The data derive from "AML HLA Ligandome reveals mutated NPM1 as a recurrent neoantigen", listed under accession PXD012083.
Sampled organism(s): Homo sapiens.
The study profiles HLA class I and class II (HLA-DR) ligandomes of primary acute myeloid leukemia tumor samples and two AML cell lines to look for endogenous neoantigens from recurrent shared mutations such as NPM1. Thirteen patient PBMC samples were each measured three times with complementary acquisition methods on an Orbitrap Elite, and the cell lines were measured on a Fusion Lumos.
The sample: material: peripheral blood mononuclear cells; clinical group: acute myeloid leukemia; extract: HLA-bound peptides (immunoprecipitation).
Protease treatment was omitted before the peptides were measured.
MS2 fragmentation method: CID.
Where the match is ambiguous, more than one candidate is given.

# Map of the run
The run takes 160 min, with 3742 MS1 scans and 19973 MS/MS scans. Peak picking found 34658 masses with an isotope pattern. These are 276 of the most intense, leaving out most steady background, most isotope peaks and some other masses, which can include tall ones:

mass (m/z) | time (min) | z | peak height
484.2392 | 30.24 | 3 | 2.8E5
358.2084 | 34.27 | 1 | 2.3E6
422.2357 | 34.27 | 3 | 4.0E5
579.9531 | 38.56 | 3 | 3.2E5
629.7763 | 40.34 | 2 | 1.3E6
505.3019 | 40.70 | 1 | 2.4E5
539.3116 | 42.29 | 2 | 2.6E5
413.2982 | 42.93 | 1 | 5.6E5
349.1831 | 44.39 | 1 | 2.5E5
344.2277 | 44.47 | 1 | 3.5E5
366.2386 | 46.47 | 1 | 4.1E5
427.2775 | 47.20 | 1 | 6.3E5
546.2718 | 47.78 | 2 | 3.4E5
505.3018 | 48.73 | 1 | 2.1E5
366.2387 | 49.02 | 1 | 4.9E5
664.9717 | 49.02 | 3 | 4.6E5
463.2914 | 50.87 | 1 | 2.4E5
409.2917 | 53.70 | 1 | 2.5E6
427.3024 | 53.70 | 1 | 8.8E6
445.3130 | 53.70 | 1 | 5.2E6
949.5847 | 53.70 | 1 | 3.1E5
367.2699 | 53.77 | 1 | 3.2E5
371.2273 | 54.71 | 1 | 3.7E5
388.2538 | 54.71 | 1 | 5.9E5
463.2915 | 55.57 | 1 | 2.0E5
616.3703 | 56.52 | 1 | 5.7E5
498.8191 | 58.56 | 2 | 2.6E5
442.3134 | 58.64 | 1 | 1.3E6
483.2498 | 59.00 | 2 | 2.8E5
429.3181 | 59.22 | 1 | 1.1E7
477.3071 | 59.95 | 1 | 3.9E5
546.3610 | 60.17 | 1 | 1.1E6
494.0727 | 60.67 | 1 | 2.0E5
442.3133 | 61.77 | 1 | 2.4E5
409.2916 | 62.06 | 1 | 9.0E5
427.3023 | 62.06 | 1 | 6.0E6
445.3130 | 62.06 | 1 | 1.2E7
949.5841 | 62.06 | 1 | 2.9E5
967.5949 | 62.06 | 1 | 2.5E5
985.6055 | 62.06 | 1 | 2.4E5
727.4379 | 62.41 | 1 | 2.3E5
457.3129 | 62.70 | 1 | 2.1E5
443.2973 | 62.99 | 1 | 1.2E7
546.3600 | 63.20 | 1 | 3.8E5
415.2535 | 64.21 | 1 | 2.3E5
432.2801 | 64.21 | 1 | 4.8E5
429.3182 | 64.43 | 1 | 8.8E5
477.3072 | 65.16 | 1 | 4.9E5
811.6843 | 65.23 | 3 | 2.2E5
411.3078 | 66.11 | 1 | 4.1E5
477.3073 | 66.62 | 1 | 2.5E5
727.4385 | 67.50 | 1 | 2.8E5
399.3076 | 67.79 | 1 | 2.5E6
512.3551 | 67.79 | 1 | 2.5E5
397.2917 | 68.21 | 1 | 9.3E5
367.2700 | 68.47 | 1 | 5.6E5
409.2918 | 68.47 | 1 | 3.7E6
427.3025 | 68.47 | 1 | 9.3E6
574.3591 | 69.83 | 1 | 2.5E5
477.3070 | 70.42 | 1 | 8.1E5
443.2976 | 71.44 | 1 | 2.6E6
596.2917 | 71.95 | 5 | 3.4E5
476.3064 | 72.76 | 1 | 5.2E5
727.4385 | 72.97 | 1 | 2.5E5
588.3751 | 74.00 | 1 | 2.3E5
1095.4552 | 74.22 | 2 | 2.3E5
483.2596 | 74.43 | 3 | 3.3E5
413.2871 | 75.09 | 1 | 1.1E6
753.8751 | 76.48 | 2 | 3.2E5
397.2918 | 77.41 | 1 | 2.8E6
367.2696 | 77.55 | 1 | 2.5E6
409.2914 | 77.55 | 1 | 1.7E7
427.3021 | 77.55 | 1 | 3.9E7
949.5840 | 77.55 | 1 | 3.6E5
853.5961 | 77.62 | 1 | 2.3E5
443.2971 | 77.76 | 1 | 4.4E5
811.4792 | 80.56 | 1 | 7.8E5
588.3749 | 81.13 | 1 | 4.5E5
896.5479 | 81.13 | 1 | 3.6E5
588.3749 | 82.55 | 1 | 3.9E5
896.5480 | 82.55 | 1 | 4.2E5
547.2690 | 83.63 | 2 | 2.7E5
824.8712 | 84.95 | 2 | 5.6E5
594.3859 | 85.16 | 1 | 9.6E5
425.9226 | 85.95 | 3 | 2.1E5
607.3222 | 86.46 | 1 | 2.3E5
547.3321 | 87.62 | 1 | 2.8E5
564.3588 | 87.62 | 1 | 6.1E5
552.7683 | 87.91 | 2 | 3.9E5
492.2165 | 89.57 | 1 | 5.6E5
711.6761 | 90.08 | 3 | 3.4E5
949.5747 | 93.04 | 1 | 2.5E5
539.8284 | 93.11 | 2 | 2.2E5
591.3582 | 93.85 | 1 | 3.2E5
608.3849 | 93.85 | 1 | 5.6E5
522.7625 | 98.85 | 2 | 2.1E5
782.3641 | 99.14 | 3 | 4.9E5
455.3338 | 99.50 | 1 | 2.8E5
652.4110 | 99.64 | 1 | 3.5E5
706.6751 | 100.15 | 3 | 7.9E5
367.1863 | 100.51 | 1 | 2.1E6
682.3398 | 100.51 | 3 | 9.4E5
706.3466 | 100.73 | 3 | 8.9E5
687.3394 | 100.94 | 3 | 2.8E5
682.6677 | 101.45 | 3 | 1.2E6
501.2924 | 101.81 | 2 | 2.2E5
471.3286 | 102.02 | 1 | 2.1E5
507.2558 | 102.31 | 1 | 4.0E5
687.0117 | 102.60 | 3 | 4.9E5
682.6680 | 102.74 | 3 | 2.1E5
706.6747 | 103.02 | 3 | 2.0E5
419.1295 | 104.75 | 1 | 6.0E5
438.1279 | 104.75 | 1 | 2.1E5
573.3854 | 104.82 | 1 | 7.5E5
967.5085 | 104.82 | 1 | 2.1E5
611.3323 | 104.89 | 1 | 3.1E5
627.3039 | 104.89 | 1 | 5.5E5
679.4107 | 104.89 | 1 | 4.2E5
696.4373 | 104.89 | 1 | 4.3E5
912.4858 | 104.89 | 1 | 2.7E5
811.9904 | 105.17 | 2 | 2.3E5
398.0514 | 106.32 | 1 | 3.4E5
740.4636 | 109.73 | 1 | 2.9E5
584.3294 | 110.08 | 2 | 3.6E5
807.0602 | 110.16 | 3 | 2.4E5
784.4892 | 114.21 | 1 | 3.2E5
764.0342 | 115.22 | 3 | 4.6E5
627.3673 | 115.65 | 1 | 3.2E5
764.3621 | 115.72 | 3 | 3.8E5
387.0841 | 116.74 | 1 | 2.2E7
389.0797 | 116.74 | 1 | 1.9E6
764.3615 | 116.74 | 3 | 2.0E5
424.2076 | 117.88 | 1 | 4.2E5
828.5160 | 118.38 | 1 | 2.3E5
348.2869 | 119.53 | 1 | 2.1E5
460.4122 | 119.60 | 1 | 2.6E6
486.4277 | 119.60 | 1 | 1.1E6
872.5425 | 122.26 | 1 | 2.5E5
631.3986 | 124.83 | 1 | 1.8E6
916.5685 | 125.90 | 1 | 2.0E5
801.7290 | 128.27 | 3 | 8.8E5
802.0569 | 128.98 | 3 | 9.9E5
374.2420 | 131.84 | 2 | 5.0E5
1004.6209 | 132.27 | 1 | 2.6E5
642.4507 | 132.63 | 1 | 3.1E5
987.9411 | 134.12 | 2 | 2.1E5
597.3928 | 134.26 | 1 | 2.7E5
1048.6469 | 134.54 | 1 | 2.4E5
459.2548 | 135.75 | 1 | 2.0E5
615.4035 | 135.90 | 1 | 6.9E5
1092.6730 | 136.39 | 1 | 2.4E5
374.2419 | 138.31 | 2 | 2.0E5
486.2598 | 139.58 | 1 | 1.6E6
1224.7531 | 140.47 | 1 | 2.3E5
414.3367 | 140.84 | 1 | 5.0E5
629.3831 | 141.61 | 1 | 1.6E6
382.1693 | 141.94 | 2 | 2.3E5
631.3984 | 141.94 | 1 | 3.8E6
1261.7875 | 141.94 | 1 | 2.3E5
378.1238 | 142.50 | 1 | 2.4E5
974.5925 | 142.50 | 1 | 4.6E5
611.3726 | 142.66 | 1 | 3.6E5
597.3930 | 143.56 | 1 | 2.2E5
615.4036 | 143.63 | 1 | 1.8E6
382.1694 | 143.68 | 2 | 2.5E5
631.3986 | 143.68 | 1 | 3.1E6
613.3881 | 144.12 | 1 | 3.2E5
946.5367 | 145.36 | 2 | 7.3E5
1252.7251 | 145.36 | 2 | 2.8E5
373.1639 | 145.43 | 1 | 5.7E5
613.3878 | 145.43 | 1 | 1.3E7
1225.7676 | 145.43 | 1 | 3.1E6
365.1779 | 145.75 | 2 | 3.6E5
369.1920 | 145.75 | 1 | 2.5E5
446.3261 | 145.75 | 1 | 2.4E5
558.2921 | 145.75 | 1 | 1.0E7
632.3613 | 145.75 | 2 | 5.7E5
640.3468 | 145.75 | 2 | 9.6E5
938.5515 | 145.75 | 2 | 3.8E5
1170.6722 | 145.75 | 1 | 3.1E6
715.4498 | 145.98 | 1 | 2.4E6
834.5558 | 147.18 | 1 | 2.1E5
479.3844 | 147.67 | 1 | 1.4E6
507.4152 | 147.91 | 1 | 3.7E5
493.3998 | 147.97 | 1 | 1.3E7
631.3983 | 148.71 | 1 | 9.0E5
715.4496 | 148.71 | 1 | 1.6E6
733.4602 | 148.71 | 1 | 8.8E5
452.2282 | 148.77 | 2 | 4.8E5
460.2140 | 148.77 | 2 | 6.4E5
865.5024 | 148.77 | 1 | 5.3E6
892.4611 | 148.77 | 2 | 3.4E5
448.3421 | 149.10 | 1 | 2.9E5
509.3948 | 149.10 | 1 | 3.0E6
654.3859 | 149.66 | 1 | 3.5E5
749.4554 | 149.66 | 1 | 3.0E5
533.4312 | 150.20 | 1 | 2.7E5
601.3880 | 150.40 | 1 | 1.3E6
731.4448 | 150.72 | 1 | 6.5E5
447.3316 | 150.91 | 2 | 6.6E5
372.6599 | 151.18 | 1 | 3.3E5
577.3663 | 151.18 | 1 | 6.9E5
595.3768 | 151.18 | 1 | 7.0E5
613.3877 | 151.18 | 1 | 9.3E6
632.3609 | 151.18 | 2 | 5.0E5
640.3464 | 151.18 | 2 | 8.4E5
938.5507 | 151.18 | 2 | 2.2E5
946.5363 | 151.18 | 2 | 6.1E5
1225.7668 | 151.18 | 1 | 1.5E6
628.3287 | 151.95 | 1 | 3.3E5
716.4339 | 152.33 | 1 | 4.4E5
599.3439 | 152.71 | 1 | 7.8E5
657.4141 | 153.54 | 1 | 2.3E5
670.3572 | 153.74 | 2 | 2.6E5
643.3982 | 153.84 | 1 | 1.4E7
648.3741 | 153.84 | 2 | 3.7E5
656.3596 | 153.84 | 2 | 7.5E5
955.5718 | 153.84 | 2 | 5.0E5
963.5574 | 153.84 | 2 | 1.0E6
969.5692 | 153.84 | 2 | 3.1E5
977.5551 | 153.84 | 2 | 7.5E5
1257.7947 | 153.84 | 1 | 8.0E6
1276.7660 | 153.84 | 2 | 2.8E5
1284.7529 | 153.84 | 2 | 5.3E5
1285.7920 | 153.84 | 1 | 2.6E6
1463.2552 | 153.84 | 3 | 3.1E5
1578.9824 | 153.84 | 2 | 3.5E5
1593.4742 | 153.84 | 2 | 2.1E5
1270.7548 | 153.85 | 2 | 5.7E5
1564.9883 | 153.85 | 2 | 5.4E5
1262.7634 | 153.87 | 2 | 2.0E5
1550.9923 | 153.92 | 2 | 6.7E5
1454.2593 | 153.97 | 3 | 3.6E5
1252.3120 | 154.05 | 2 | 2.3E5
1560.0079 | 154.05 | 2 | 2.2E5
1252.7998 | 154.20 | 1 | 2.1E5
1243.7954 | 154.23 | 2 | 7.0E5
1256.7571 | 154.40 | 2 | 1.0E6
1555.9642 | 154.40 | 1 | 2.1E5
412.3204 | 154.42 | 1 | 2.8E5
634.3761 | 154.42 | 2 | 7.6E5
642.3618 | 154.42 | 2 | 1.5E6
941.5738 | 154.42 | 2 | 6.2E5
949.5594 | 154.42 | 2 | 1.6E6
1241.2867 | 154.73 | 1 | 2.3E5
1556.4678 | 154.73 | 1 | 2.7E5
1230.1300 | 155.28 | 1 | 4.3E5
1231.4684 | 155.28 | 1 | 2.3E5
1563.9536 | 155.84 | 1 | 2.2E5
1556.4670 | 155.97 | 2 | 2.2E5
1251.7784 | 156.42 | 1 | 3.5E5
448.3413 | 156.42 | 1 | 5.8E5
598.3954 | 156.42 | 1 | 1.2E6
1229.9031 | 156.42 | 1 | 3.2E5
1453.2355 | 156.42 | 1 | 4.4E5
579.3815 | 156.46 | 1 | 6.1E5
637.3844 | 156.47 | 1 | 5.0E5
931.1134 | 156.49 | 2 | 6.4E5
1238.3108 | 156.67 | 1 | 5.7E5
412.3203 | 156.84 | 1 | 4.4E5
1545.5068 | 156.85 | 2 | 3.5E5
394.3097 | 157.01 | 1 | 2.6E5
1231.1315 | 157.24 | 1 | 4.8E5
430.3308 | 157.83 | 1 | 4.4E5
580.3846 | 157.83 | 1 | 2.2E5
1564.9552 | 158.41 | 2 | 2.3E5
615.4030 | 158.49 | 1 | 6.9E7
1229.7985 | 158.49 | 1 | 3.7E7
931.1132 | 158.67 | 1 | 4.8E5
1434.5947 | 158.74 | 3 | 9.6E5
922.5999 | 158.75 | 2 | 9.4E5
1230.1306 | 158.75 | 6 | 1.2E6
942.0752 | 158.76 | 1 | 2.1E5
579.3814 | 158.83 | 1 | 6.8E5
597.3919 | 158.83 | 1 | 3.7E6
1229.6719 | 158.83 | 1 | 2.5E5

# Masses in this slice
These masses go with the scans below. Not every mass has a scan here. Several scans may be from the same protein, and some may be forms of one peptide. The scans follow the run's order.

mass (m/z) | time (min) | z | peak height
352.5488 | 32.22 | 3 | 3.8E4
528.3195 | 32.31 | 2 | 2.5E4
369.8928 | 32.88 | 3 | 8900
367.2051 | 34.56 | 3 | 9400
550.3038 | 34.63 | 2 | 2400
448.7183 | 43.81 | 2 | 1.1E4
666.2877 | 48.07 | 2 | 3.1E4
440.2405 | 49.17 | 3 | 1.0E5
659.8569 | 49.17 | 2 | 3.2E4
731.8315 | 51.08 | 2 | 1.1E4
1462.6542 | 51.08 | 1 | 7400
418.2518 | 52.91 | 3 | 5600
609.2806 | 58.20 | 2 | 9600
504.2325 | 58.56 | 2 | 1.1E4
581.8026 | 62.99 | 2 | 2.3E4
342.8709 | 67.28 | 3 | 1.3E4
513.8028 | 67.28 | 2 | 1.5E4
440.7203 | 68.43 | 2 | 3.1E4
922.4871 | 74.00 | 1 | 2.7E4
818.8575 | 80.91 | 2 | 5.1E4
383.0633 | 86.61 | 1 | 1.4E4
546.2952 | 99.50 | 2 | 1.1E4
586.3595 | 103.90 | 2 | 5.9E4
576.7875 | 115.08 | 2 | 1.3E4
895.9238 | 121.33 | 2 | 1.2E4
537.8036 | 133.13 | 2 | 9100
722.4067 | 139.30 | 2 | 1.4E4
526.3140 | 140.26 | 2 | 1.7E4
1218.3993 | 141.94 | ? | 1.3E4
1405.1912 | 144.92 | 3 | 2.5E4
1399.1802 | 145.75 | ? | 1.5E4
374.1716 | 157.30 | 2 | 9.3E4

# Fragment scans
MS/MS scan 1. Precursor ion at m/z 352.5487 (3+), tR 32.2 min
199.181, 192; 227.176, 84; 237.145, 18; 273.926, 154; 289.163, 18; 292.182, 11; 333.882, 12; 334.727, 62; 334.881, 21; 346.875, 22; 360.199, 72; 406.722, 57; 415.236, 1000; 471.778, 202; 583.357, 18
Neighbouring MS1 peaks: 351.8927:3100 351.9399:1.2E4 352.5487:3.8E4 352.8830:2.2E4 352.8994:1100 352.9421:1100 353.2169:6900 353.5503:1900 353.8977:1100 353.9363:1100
Peak labels: 289.16 [y2], 360.20 [y3], 237.15 [y4(2+)], 415.24 [y7(2+)], 471.78 [y8(2+)], 227.18 [b2], 583.36 [b5], 292.18 [b5(2+)], 406.72 [y7-NH3(2+)], 199.18 [a2], 346.88 [parent-NH3(3+)]
Possible identities:
1. LINNKIANR, 99%
Protein: 26S proteasome non-ATPase regulatory subunit 7 (PSMD7, P51665)

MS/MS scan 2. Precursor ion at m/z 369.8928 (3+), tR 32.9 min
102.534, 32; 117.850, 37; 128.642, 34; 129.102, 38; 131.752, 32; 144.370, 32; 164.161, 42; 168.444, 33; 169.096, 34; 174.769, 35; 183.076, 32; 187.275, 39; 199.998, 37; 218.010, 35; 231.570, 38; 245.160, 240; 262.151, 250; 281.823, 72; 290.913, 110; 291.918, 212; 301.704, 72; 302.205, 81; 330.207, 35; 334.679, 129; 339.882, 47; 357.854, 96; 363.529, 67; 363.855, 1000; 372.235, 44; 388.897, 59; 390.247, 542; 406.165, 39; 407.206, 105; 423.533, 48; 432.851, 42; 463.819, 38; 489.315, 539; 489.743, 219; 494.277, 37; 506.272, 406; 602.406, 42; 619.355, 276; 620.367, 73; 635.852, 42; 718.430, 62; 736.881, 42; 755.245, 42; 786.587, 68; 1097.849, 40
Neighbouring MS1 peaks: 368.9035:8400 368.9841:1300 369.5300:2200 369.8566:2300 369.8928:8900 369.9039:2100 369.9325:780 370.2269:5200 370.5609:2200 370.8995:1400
Peak labels: 262.15 [y2], 390.25 [y3], 489.32 [y4], 245.16 [y4(2+)], 602.41 [y5], 301.70 [y5(2+)], 407.21 [b3], 506.27 [b4], 619.36 [b5], 718.43 [b6], 372.24 [y3-H2O]
Possible identities:
1. RYSVIVKSR, 99%
Protein: Glutamate--cysteine ligase regulatory subunit (GCLM, P48507)

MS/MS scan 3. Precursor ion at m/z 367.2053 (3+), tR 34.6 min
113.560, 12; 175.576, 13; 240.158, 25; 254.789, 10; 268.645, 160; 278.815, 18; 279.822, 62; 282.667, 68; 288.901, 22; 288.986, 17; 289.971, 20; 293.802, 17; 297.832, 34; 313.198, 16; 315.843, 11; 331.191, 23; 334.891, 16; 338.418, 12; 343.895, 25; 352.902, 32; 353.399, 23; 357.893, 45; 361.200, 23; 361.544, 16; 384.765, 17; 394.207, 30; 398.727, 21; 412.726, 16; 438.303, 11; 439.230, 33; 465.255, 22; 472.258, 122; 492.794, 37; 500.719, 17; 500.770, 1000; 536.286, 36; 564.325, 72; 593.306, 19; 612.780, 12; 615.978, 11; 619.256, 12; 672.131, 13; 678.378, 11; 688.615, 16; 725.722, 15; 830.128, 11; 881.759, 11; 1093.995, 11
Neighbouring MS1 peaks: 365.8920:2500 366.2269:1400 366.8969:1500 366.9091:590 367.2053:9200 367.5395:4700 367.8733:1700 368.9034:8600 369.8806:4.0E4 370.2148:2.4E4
Peak labels: 439.23 [y3], 536.29 [y4], 268.65 [y4(2+)], 593.31 [y5], 394.21 [y7(2+)], 472.26 [y8(2+)], 500.77 [y9(2+)], 313.20 [b3], 564.33 [b6], 282.67 [b6(2+)], 331.19 [b7(2+)], 412.73 [b8(2+)], 361.20 [parent-H2O(3+)]
Possible identities:
1. VGRPPGPYTR, 99%
Protein: Metal-response element-binding transcription factor 2 (MTF2, Q9Y483)

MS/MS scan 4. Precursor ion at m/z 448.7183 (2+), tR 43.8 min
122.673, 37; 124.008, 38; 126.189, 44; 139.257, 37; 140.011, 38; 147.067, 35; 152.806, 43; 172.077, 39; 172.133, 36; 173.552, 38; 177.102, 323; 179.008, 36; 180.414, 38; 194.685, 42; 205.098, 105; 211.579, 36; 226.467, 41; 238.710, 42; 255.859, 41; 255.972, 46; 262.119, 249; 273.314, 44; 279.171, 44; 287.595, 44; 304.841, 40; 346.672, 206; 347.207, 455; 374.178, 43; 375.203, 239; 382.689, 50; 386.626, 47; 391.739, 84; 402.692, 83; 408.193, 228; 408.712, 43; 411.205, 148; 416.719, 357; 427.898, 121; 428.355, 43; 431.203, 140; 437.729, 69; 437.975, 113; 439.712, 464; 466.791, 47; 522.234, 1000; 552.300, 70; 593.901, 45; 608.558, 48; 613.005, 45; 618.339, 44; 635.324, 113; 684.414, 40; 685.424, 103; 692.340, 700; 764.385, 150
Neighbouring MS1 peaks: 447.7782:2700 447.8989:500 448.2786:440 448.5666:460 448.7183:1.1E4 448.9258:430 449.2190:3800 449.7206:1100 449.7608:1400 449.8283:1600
Peak labels: 408.19 [y4], 522.23 [y5], 635.32 [y6], 692.34 [y7], 346.67 [y7(2+)], 205.10 [b2], 262.12 [b3], 375.20 [b4], 764.39 [b7], 382.69 [b7(2+)], 411.21 [b8(2+)], 374.18 [b7-NH3(2+)], 402.69 [b8-NH3(2+)], 177.10 [a2], 347.21 [a4], 416.72 [parent-CH4SO(2+)], 439.71 [parent-H2O(2+)]
Possible identities:
1. GFGINKM[Oxidation]GG, 99%
Protein: Heterogeneous nuclear ribonucleoprotein M (HNRNPM, P52272)

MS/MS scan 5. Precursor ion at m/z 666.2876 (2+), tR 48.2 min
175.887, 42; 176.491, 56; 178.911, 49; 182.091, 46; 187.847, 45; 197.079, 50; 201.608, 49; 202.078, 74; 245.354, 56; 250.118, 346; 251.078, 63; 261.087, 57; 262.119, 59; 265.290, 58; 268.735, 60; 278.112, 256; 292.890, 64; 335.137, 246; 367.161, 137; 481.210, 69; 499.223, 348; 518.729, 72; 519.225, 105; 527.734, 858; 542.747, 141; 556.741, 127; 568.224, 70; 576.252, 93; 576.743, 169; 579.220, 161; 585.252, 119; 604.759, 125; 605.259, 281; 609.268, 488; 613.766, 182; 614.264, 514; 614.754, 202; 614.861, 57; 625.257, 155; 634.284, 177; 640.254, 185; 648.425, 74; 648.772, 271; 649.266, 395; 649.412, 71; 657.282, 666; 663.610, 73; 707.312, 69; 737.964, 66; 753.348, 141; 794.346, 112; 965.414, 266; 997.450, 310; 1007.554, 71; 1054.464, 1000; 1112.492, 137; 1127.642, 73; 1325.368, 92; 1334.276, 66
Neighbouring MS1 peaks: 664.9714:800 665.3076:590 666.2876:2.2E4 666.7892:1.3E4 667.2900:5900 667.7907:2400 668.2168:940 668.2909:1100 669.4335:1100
Peak labels: 367.16 [y4], 481.21 [y5], 625.26 [y7], 753.35 [y8], 997.45 [y10], 499.22 [y10(2+)], 1054.46 [y11], 527.73 [y11(2+)], 609.27 [y12(2+)], 278.11 [b2], 335.14 [b3], 579.22 [b5], 707.31 [b6], 794.35 [b7], 965.41 [b9], 1112.49 [b10], 556.74 [b10(2+)], 585.25 [b11(2+)], 613.77 [b12(2+)], 202.08 [y3-H2O], 518.73 [y11-H2O(2+)], 519.23 [y11-NH3(2+)], 261.09 [b2-NH3], 576.25 [b11-H2O(2+)], 576.74 [b11-NH3(2+)], 604.76 [b12-H2O(2+)], 605.26 [b12-NH3(2+)], 250.12 [a2], 634.28 [parent-CH4SO(2+)], 657.28 [parent-H2O(2+)], 262.12 [internal NF]
Possible identities:
1. NYGPM[Oxidation]KSGNFGGS, 98%
Protein: Heterogeneous nuclear ribonucleoproteins A2/B1 (HNRNPA2B1, P22626)

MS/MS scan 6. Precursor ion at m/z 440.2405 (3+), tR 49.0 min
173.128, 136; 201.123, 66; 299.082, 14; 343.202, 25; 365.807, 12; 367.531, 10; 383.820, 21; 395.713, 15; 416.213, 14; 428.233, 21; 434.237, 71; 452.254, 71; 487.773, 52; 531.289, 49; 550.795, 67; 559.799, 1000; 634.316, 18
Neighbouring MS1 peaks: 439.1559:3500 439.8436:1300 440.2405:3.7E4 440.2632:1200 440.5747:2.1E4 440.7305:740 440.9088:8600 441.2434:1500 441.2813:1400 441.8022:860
Peak labels: 634.32 [y6], 395.71 [y7(2+)], 452.25 [y8(2+)], 487.77 [y9(2+)], 531.29 [y10(2+)], 559.80 [y11(2+)], 201.12 [b2], 416.21 [b5], 343.20 [b7(2+)], 550.80 [y11-H2O(2+)], 173.13 [a2], 434.24 [parent-H2O(3+)]
Possible identities:
1. SLGSALRPSTSRS, 90%
Protein: Vimentin (VIM, P08670)

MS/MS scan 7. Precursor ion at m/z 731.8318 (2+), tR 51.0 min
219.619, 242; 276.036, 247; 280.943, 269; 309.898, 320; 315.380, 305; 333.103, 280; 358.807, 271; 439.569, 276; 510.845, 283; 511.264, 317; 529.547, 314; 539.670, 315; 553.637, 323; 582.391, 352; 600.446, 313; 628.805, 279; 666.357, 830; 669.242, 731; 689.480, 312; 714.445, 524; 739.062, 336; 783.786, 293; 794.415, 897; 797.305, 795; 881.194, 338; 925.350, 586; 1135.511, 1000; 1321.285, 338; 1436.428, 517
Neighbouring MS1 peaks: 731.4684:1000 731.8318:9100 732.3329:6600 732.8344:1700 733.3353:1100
Peak labels: 669.24 [y7], 797.31 [y8], 925.35 [y9], 1135.51 [y11], 666.36 [b6], 794.42 [b7]
Possible identities:
1. AQQPLQQGGDYSGN, 90%
Protein: Heterogeneous nuclear ribonucleoprotein R (HNRNPR, O43390)

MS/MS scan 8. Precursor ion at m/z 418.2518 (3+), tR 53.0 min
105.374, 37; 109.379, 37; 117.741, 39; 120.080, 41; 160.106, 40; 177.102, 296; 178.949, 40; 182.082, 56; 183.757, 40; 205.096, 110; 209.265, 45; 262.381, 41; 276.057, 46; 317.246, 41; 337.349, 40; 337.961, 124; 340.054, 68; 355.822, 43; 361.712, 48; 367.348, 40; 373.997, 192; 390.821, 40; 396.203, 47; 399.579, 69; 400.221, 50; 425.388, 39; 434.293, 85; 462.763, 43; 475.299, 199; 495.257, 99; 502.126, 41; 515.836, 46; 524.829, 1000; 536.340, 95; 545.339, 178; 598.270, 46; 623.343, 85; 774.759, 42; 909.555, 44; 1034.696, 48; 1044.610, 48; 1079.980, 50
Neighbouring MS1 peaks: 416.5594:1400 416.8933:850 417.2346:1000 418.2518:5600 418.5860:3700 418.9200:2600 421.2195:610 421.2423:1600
Peak labels: 182.08 [y1], 495.26 [y4], 623.34 [y5], 361.71 [y6(2+)], 475.30 [y8(2+)], 524.83 [y9(2+)], 205.10 [b2], 536.34 [b10(2+)], 177.10 [a2], 120.08 [imm F]
Possible identities:
1. GFVKVVKNKAY, 99%
Protein: Large ribosomal subunit protein uL18 (RPL5, P46777)

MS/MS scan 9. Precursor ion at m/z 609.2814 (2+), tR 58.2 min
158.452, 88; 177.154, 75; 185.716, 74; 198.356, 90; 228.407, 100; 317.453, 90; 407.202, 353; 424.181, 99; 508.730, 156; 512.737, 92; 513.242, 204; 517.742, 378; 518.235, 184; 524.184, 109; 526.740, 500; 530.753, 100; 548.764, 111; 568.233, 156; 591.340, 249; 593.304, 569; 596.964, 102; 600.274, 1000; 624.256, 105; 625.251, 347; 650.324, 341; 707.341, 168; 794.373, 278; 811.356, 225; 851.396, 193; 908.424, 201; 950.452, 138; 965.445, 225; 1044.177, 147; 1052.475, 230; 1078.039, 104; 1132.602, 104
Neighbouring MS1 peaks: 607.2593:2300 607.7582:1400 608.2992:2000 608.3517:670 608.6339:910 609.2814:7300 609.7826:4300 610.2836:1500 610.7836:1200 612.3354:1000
Peak labels: 424.18 [y5], 568.23 [y7], 625.25 [y8], 811.36 [y10], 407.20 [b3], 593.30 [b5], 650.32 [b6], 707.34 [b7], 794.37 [b8], 851.40 [b9], 908.42 [b10], 965.45 [b11], 1052.48 [b12], 526.74 [b12(2+)], 517.74 [b12-H2O(2+)], 518.24 [b12-NH3(2+)], 600.27 [parent-H2O(2+)]
Possible identities:
1. SYRSVGGSGGGSF, 99%
Protein: Prelamin-A/C (LMNA, P02545)

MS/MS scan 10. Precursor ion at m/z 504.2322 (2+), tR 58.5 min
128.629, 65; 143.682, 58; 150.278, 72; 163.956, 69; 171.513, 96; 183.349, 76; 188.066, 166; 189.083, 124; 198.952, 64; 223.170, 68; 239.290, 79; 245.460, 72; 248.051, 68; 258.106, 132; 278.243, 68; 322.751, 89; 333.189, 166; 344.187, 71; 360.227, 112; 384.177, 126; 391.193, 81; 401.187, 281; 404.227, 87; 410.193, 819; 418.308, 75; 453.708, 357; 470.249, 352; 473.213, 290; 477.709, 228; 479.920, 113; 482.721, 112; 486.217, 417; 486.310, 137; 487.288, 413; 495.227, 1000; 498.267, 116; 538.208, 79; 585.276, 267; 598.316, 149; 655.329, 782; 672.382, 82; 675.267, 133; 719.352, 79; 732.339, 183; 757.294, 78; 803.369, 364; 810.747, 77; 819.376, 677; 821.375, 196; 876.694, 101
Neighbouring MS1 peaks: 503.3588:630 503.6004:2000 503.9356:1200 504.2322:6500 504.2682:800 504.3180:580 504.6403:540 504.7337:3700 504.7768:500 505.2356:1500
Peak labels: 333.19 [y2], 470.25 [y3], 585.28 [y4], 732.34 [y5], 819.38 [y6], 410.19 [y6(2+)], 453.71 [y7(2+)], 538.21 [b5], 675.27 [b6], 803.37 [b7], 401.19 [y6-H2O(2+)], 258.11 [b3-H2O], 495.23 [parent-H2O(2+)]
Possible identities:
1. TSSFDHKW, 99%
Protein: Brefeldin A-inhibited guanine nucleotide-exchange protein 1 (ARFGEF1, Q9Y6D6)

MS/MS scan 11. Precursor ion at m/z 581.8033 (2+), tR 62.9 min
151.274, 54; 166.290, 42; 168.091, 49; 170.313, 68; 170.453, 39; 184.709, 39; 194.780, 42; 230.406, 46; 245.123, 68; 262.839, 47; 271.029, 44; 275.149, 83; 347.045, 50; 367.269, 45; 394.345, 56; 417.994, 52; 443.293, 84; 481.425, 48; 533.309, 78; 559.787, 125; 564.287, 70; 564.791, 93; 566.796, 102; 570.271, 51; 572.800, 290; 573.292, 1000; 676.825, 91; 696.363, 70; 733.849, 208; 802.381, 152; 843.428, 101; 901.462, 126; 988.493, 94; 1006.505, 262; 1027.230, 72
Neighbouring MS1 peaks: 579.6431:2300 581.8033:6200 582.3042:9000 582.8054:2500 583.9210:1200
Peak labels: 275.15 [y5(2+)], 696.36 [y6], 843.43 [y7], 1006.51 [y8], 802.38 [b6], 901.46 [b7], 988.49 [b8], 245.12 [y2-NH3], 572.80 [parent-H2O(2+)], 573.29 [parent-NH3(2+)]
Possible identities:
1. RYFFTSVSR, 99%
Protein: HLA class I histocompatibility antigen, A alpha chain (HLA-A, P04439)

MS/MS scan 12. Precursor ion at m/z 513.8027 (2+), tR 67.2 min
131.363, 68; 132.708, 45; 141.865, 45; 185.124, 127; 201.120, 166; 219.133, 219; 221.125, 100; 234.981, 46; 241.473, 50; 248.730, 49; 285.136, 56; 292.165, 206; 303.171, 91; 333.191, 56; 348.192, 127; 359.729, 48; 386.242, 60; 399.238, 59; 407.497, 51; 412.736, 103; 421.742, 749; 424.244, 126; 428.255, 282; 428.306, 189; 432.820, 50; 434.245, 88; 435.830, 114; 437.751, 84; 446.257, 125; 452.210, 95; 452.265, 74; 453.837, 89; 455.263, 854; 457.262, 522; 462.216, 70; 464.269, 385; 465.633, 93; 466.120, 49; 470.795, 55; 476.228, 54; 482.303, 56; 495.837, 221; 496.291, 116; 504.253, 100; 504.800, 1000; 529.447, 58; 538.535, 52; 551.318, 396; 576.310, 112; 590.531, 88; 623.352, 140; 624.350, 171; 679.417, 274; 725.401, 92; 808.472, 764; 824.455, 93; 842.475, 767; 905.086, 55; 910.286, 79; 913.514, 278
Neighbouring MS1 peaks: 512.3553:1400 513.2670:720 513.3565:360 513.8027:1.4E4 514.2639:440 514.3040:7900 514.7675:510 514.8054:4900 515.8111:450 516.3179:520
Peak labels: 219.13 [y2], 551.32 [y5], 679.42 [y6], 842.48 [y7], 421.74 [y7(2+)], 913.51 [y8], 457.26 [y8(2+)], 348.19 [b3], 623.35 [b5], 808.47 [b7], 455.26 [b8(2+)], 201.12 [y2-H2O], 386.24 [y4-H2O], 412.74 [y7-H2O(2+)], 446.26 [b8-H2O(2+)], 504.80 [parent-H2O(2+)], 292.17 [internal YK], 333.19 [internal KFG]
Possible identities:
1. IAYKFGKTV, 99%
Protein: Store-operated calcium entry-associated regulatory factor (SARAF, Q96BY9)

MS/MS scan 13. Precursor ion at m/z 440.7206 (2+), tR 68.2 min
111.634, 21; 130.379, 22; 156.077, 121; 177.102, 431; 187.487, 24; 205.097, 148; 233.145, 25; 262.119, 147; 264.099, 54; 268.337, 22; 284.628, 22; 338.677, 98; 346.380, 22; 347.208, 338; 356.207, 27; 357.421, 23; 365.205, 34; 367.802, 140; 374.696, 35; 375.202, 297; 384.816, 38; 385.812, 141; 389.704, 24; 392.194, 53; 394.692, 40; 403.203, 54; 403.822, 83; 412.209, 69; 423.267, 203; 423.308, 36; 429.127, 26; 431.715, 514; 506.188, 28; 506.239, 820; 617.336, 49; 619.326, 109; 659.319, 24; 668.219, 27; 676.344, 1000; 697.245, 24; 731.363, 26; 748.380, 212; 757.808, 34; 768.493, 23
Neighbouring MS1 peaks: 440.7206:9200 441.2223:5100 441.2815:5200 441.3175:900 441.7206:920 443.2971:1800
Relative to scan 4, this peptide measures about 16.00 Da lighter. The peaks in common include scan 4's b2, b3 and b4. Shifted by that mass, divided by the ion's charge: scan 4's b7 to 748.38, b7(2+) to 374.70, b8(2+) to 403.20, y4 to 392.19, y5 to 506.24.
Peak labels: 264.10 [y3], 392.19 [y4], 506.24 [y5], 619.33 [y6], 676.34 [y7], 338.68 [y7(2+)], 412.21 [y8(2+)], 205.10 [b2], 262.12 [b3], 375.20 [b4], 617.34 [b6], 748.38 [b7], 374.70 [b7(2+)], 403.20 [b8(2+)], 659.32 [y7-NH3], 731.36 [b7-NH3], 394.69 [b8-NH3(2+)], 177.10 [a2], 347.21 [a4], 431.72 [parent-H2O(2+)]
Possible identities:
1. GFGINKMGG, 99%
Protein: Heterogeneous nuclear ribonucleoprotein M (HNRNPM, P52272)

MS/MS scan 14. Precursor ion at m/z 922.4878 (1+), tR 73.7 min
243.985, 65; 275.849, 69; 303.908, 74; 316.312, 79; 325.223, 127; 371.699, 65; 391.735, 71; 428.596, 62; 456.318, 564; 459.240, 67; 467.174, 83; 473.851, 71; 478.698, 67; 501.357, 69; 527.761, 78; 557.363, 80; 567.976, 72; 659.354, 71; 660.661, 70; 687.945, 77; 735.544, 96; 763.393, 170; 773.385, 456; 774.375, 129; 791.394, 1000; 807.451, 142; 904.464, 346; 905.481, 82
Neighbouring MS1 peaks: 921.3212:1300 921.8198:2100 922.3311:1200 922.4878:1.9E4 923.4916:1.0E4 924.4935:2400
Peak labels: 456.32 [y4], 557.36 [y5], 807.45 [y7], 467.17 [b4], 791.39 [b7], 773.39 [b7-H2O], 774.38 [b7-NH3], 763.39 [a7], 904.46 [parent-H2O], 325.22 [internal PKV]
Possible identities:
1. DSYTPKVI, 95%
Protein: Store-operated calcium entry-associated regulatory factor (SARAF, Q96BY9)

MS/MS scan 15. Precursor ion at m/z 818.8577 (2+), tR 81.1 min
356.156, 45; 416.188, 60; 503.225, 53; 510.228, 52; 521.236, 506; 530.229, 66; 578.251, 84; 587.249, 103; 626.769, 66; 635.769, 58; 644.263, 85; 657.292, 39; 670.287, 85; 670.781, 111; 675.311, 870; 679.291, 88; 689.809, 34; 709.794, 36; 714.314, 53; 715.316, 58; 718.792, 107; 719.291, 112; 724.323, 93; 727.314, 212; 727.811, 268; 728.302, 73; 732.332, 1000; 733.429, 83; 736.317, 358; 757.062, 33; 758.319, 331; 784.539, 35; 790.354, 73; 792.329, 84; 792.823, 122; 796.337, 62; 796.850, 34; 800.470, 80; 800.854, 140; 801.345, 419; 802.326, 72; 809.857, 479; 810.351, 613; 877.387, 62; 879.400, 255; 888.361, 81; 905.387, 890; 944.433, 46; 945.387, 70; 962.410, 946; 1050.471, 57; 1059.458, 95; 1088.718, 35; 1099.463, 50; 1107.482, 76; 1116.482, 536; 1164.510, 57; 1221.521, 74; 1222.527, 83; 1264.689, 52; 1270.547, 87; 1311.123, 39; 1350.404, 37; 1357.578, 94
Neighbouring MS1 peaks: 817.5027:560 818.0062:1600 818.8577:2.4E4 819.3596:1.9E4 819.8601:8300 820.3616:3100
Peak labels: 521.24 [y5], 578.25 [y6], 675.31 [y7], 732.33 [y8], 879.40 [y9], 1050.47 [y11], 1107.48 [y12], 1164.51 [y13], 1221.52 [y14], 790.35 [y17(2+)], 416.19 [b4], 530.23 [b6], 587.25 [b7], 644.26 [b8], 758.32 [b9], 905.39 [b10], 962.41 [b11], 1059.46 [b12], 1116.48 [b13], 1270.55 [b15], 635.77 [b15(2+)], 1357.58 [b16], 679.29 [b16(2+)], 736.32 [b17(2+)], 503.23 [y5-H2O], 657.29 [y7-H2O], 714.31 [y8-H2O], 715.32 [y8-NH3], 724.32 [y16-NH3(2+)], 888.36 [b10-NH3], 945.39 [b11-NH3], 1099.46 [b13-NH3], 626.77 [b15-H2O(2+)], 670.29 [b16-H2O(2+)], 670.78 [b16-NH3(2+)], 727.31 [b17-H2O(2+)], 727.81 [b17-NH3(2+)], 877.39 [a10], 809.86 [parent-H2O(2+)], 810.35 [parent-NH3(2+)], 356.16 [internal PGSN], 510.23 [internal PGPGSN], 1222.53 [y14 M+1]
Possible identities:
1. GDSRGGGGNFGPGPGSNF, 99%
Protein: Heterogeneous nuclear ribonucleoproteins A2/B1 (HNRNPA2B1, P22626)

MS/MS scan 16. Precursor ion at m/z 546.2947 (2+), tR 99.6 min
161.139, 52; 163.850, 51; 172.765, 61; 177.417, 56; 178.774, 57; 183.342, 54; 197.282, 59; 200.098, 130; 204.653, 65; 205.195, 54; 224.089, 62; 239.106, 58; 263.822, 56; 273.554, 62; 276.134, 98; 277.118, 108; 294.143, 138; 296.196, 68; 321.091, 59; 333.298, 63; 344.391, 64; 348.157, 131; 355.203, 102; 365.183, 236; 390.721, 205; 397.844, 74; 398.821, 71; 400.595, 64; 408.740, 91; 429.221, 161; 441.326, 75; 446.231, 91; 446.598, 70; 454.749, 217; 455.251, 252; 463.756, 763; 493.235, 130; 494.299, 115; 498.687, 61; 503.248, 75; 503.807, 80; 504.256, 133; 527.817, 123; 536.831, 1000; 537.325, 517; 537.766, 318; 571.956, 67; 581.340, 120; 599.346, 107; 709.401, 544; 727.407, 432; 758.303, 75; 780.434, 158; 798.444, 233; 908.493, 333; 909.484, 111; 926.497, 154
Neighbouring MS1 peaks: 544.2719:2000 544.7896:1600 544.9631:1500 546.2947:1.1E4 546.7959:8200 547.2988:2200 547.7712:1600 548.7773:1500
Peak labels: 294.14 [y2], 365.18 [y3], 493.24 [y4], 599.35 [b5], 727.41 [b6], 798.44 [b7], 926.50 [b8], 463.76 [b8(2+)], 276.13 [y2-H2O], 277.12 [y2-NH3], 348.16 [y3-NH3], 581.34 [b5-H2O], 709.40 [b6-H2O], 355.20 [b6-H2O(2+)], 780.43 [b7-H2O], 390.72 [b7-H2O(2+)], 908.49 [b8-H2O], 909.48 [b8-NH3], 454.75 [b8-H2O(2+)], 455.25 [b8-NH3(2+)]
Possible identities:
1. ESLRIQAQF, 95%
Protein: Signal transducer and activator of transcription 5A (STAT5A, P42229) (or a close relative)

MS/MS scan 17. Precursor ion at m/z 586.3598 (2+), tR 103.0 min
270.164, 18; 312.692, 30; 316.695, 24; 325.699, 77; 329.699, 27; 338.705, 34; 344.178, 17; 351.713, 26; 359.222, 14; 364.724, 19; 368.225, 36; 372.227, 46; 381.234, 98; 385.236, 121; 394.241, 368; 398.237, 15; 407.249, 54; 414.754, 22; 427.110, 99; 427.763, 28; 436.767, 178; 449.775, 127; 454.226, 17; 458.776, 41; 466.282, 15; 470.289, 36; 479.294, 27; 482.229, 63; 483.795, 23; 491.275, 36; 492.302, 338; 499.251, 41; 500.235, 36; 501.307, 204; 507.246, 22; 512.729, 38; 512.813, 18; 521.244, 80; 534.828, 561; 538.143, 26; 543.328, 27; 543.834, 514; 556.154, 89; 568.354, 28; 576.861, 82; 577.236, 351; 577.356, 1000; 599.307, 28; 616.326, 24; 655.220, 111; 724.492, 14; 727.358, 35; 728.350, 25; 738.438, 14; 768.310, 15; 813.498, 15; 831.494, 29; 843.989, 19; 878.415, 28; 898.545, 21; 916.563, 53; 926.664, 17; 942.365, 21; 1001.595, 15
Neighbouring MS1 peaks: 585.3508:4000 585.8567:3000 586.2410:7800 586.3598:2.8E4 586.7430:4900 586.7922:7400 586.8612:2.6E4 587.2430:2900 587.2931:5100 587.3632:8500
Peak labels: none made
Possible identities: unknown

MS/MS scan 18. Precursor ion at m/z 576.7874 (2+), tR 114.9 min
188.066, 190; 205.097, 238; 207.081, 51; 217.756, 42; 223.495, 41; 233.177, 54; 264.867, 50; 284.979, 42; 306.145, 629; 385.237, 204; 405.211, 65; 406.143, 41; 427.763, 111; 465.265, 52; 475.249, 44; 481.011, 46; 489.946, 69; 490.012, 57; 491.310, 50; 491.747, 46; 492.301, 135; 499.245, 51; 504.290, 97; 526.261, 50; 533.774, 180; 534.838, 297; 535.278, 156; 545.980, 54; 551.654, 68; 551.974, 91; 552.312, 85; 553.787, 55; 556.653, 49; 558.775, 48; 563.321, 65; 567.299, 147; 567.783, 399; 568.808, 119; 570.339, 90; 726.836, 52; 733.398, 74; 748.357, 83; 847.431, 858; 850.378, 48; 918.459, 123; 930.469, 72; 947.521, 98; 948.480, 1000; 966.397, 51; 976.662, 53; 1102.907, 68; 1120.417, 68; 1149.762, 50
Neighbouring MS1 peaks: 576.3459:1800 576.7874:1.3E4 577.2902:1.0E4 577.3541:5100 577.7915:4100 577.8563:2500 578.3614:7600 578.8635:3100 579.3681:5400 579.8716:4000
Peak labels: 205.10 [y1], 306.15 [y2], 405.21 [y3], 918.46 [y7], 504.29 [b4], 748.36 [b6], 847.43 [b7], 948.48 [b8], 930.47 [b8-H2O], 567.78 [parent-H2O(2+)]
Possible identities:
1. SFIRDEVTW, 99%
Protein: Nck-associated protein 1-like (NCKAP1L, P55160)

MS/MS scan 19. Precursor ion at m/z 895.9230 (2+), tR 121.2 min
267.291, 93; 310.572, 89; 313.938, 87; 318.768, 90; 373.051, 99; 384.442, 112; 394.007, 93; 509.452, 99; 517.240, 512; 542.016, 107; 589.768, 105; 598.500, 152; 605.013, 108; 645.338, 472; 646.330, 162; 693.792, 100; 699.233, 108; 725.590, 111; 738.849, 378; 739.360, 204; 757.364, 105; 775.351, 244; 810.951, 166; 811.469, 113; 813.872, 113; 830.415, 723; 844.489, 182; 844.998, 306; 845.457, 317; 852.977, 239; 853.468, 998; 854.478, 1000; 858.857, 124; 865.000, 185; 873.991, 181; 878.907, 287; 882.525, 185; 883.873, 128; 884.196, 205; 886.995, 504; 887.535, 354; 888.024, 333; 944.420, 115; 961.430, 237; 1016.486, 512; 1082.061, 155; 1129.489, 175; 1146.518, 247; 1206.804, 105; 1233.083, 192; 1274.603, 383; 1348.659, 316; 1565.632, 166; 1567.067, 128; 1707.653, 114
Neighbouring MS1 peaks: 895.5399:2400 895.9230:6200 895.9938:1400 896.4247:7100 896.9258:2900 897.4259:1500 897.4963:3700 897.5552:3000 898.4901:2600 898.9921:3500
Peak labels: 517.24 [y4], 645.34 [y5], 830.42 [y7], 1016.49 [y8], 1348.66 [y11], 738.85 [y12(2+)], 775.35 [b6], 961.43 [b7], 1146.52 [b9], 1274.60 [b10], 944.42 [b7-NH3], 1129.49 [b9-NH3], 813.87 [b13-H2O(2+)]
Possible identities:
1. WQQGQFWGQKPWSQ, 90%
Protein: Heterogeneous nuclear ribonucleoprotein U (HNRNPU, Q00839)

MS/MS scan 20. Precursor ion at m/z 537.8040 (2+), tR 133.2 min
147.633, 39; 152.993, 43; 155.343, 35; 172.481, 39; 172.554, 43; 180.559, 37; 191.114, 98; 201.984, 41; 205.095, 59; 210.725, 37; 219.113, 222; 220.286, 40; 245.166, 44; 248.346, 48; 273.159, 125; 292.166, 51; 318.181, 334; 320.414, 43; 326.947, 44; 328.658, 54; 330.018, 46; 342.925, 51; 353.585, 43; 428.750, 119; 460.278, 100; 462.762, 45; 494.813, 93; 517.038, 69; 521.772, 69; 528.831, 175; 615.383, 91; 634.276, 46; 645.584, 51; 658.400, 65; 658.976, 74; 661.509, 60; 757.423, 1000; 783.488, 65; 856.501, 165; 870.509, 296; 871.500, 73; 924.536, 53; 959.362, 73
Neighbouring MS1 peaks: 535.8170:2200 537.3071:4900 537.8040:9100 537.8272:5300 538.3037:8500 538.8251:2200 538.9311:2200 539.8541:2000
Peak labels: 205.10 [y1], 856.50 [y7], 428.75 [y7(2+)], 219.11 [b2], 318.18 [b3], 757.42 [b7], 870.51 [b8]
Possible identities:
1. FAVPDKVLW, 95%
Protein: Signal transducer and activator of transcription 5A (STAT5A, P42229) (or a close relative)

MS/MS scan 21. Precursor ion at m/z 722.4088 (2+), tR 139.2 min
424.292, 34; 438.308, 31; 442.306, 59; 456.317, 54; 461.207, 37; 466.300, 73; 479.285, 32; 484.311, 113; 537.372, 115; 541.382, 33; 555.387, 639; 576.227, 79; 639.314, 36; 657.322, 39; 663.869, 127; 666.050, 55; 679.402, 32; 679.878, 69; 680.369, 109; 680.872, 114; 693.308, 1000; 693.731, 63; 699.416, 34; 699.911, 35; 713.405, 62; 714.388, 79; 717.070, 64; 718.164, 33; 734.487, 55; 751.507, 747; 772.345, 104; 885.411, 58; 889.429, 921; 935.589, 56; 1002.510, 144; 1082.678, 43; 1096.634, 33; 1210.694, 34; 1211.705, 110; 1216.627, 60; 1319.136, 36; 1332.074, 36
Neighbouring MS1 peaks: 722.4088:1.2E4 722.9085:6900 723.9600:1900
Peak labels: 693.31 [y6], 889.43 [y8], 1002.51 [y9], 1216.63 [y11], 442.31 [b4], 555.39 [b5], 751.51 [b7], 935.59 [b9], 1211.71 [b11], 663.87 [b12(2+)], 424.29 [b4-H2O], 537.37 [b5-H2O], 734.49 [b7-NH3], 713.41 [parent-H2O(2+)], 456.32 [internal KTLL], 576.23 [internal PSFED], 657.32 [internal PVPSFE]
Possible identities:
1. VKTLLPVPSFEDV, 99%
Protein: Large ribosomal subunit protein uL16m (MRPL16, Q9NX20)

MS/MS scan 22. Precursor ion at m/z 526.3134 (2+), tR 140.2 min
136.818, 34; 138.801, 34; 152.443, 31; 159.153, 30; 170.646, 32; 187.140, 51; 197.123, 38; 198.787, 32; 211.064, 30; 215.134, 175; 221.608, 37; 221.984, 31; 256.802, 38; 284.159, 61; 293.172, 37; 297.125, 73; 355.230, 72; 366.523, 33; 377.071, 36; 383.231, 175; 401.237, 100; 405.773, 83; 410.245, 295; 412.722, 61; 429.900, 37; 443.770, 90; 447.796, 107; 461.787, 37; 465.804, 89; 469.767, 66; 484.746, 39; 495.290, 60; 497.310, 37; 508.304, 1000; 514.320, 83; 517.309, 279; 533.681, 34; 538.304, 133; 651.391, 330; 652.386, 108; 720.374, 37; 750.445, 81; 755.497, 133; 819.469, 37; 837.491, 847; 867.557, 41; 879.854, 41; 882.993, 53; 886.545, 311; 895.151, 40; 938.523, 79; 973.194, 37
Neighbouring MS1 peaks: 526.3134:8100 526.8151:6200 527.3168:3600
Peak labels: 297.13 [y2], 538.30 [y4], 651.39 [y5], 750.45 [y6], 837.49 [y7], 938.52 [y8], 469.77 [y8(2+)], 215.13 [b2], 401.24 [b4], 514.32 [b5], 755.50 [b7], 886.55 [b8], 443.77 [b8(2+)], 819.47 [y7-H2O], 410.25 [y7-H2O(2+)], 197.12 [b2-H2O], 284.16 [b3-H2O], 383.23 [b4-H2O], 187.14 [a2], 517.31 [parent-H2O(2+)]
Possible identities:
1. ITSVIKLMF, 99%
Protein: Saccharopine dehydrogenase-like oxidoreductase (SCCPDH, Q8NBX0)

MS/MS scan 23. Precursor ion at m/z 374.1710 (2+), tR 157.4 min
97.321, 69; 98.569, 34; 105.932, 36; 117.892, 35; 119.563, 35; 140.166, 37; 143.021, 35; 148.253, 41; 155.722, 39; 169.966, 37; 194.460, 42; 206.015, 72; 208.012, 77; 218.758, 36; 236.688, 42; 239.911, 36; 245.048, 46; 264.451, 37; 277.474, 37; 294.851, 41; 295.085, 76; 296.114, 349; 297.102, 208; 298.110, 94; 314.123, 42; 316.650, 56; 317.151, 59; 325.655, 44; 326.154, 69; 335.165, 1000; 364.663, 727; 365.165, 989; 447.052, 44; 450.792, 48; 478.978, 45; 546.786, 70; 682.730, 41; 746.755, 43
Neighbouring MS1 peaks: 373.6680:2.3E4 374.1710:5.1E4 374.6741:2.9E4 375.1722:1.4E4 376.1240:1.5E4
Peak labels: none made
Possible identities: no confident match

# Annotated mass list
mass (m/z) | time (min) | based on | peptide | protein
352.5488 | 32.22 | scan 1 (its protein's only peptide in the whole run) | LINNKIANR | PSMD7 (rests on one peptide)
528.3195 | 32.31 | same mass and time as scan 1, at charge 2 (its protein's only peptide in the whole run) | LINNKIANR | PSMD7 (rests on one peptide)
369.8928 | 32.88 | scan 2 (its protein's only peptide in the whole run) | RYSVIVKSR | GCLM (rests on one peptide)
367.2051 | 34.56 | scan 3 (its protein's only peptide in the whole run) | VGRPPGPYTR | MTF2 (rests on one peptide)
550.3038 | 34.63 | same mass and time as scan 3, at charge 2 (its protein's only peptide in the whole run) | VGRPPGPYTR | MTF2 (rests on one peptide)
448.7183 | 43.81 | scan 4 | GFGINKM[Oxidation]GG | HNRNPM
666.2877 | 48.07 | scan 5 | NYGPM[Oxidation]KSGNFGGS | HNRNPA2B1
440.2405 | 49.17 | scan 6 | SLGSALRPSTSRS | VIM
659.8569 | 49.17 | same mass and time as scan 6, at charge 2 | SLGSALRPSTSRS | VIM
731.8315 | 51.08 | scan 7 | AQQPLQQGGDYSGN | HNRNPR
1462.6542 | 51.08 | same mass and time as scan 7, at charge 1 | AQQPLQQGGDYSGN | HNRNPR
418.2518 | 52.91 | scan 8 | GFVKVVKNKAY | RPL5
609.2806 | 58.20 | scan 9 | SYRSVGGSGGGSF | LMNA
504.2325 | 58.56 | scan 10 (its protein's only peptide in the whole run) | TSSFDHKW | ARFGEF1 (rests on one peptide)
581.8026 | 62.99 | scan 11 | RYFFTSVSR | HLA-A
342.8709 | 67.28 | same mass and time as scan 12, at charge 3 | IAYKFGKTV | SARAF
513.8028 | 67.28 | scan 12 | IAYKFGKTV | SARAF
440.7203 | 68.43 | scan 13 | GFGINKMGG | HNRNPM
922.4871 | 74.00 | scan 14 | DSYTPKVI | SARAF
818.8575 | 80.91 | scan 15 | GDSRGGGGNFGPGPGSNF | HNRNPA2B1
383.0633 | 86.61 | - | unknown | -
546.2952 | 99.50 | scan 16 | ESLRIQAQF | STAT5A (or a close relative)
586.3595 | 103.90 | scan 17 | unknown | -
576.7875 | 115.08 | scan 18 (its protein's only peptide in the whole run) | SFIRDEVTW | NCKAP1L (rests on one peptide)
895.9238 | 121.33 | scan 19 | WQQGQFWGQKPWSQ | HNRNPU
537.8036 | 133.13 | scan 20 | FAVPDKVLW | STAT5A (or a close relative)
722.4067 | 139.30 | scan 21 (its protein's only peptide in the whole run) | VKTLLPVPSFEDV | MRPL16 (rests on one peptide)
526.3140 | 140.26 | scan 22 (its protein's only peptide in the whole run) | ITSVIKLMF | SCCPDH (rests on one peptide)
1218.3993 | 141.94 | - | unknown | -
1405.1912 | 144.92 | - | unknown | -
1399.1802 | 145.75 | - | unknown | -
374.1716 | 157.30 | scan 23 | unknown | -

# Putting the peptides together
- Scans 5 and 15: 2 peptides of Heterogeneous nuclear ribonucleoproteins A2/B1 (HNRNPA2B1, P22626). These scans cover residues 210-227 and 312-324 of its 353 residues.
- Scans 12 and 14: 2 peptides of Store-operated calcium entry-associated regulatory factor (SARAF, Q96BY9). These scans cover residues 74-81 and 103-111 of its 339 residues.
- Scans 16 and 20: 2 peptides of Signal transducer and activator of transcription 5A (STAT5A, P42229). These scans cover residues 178-186 and 496-504 of its 794 residues. Each could also come from a close relative.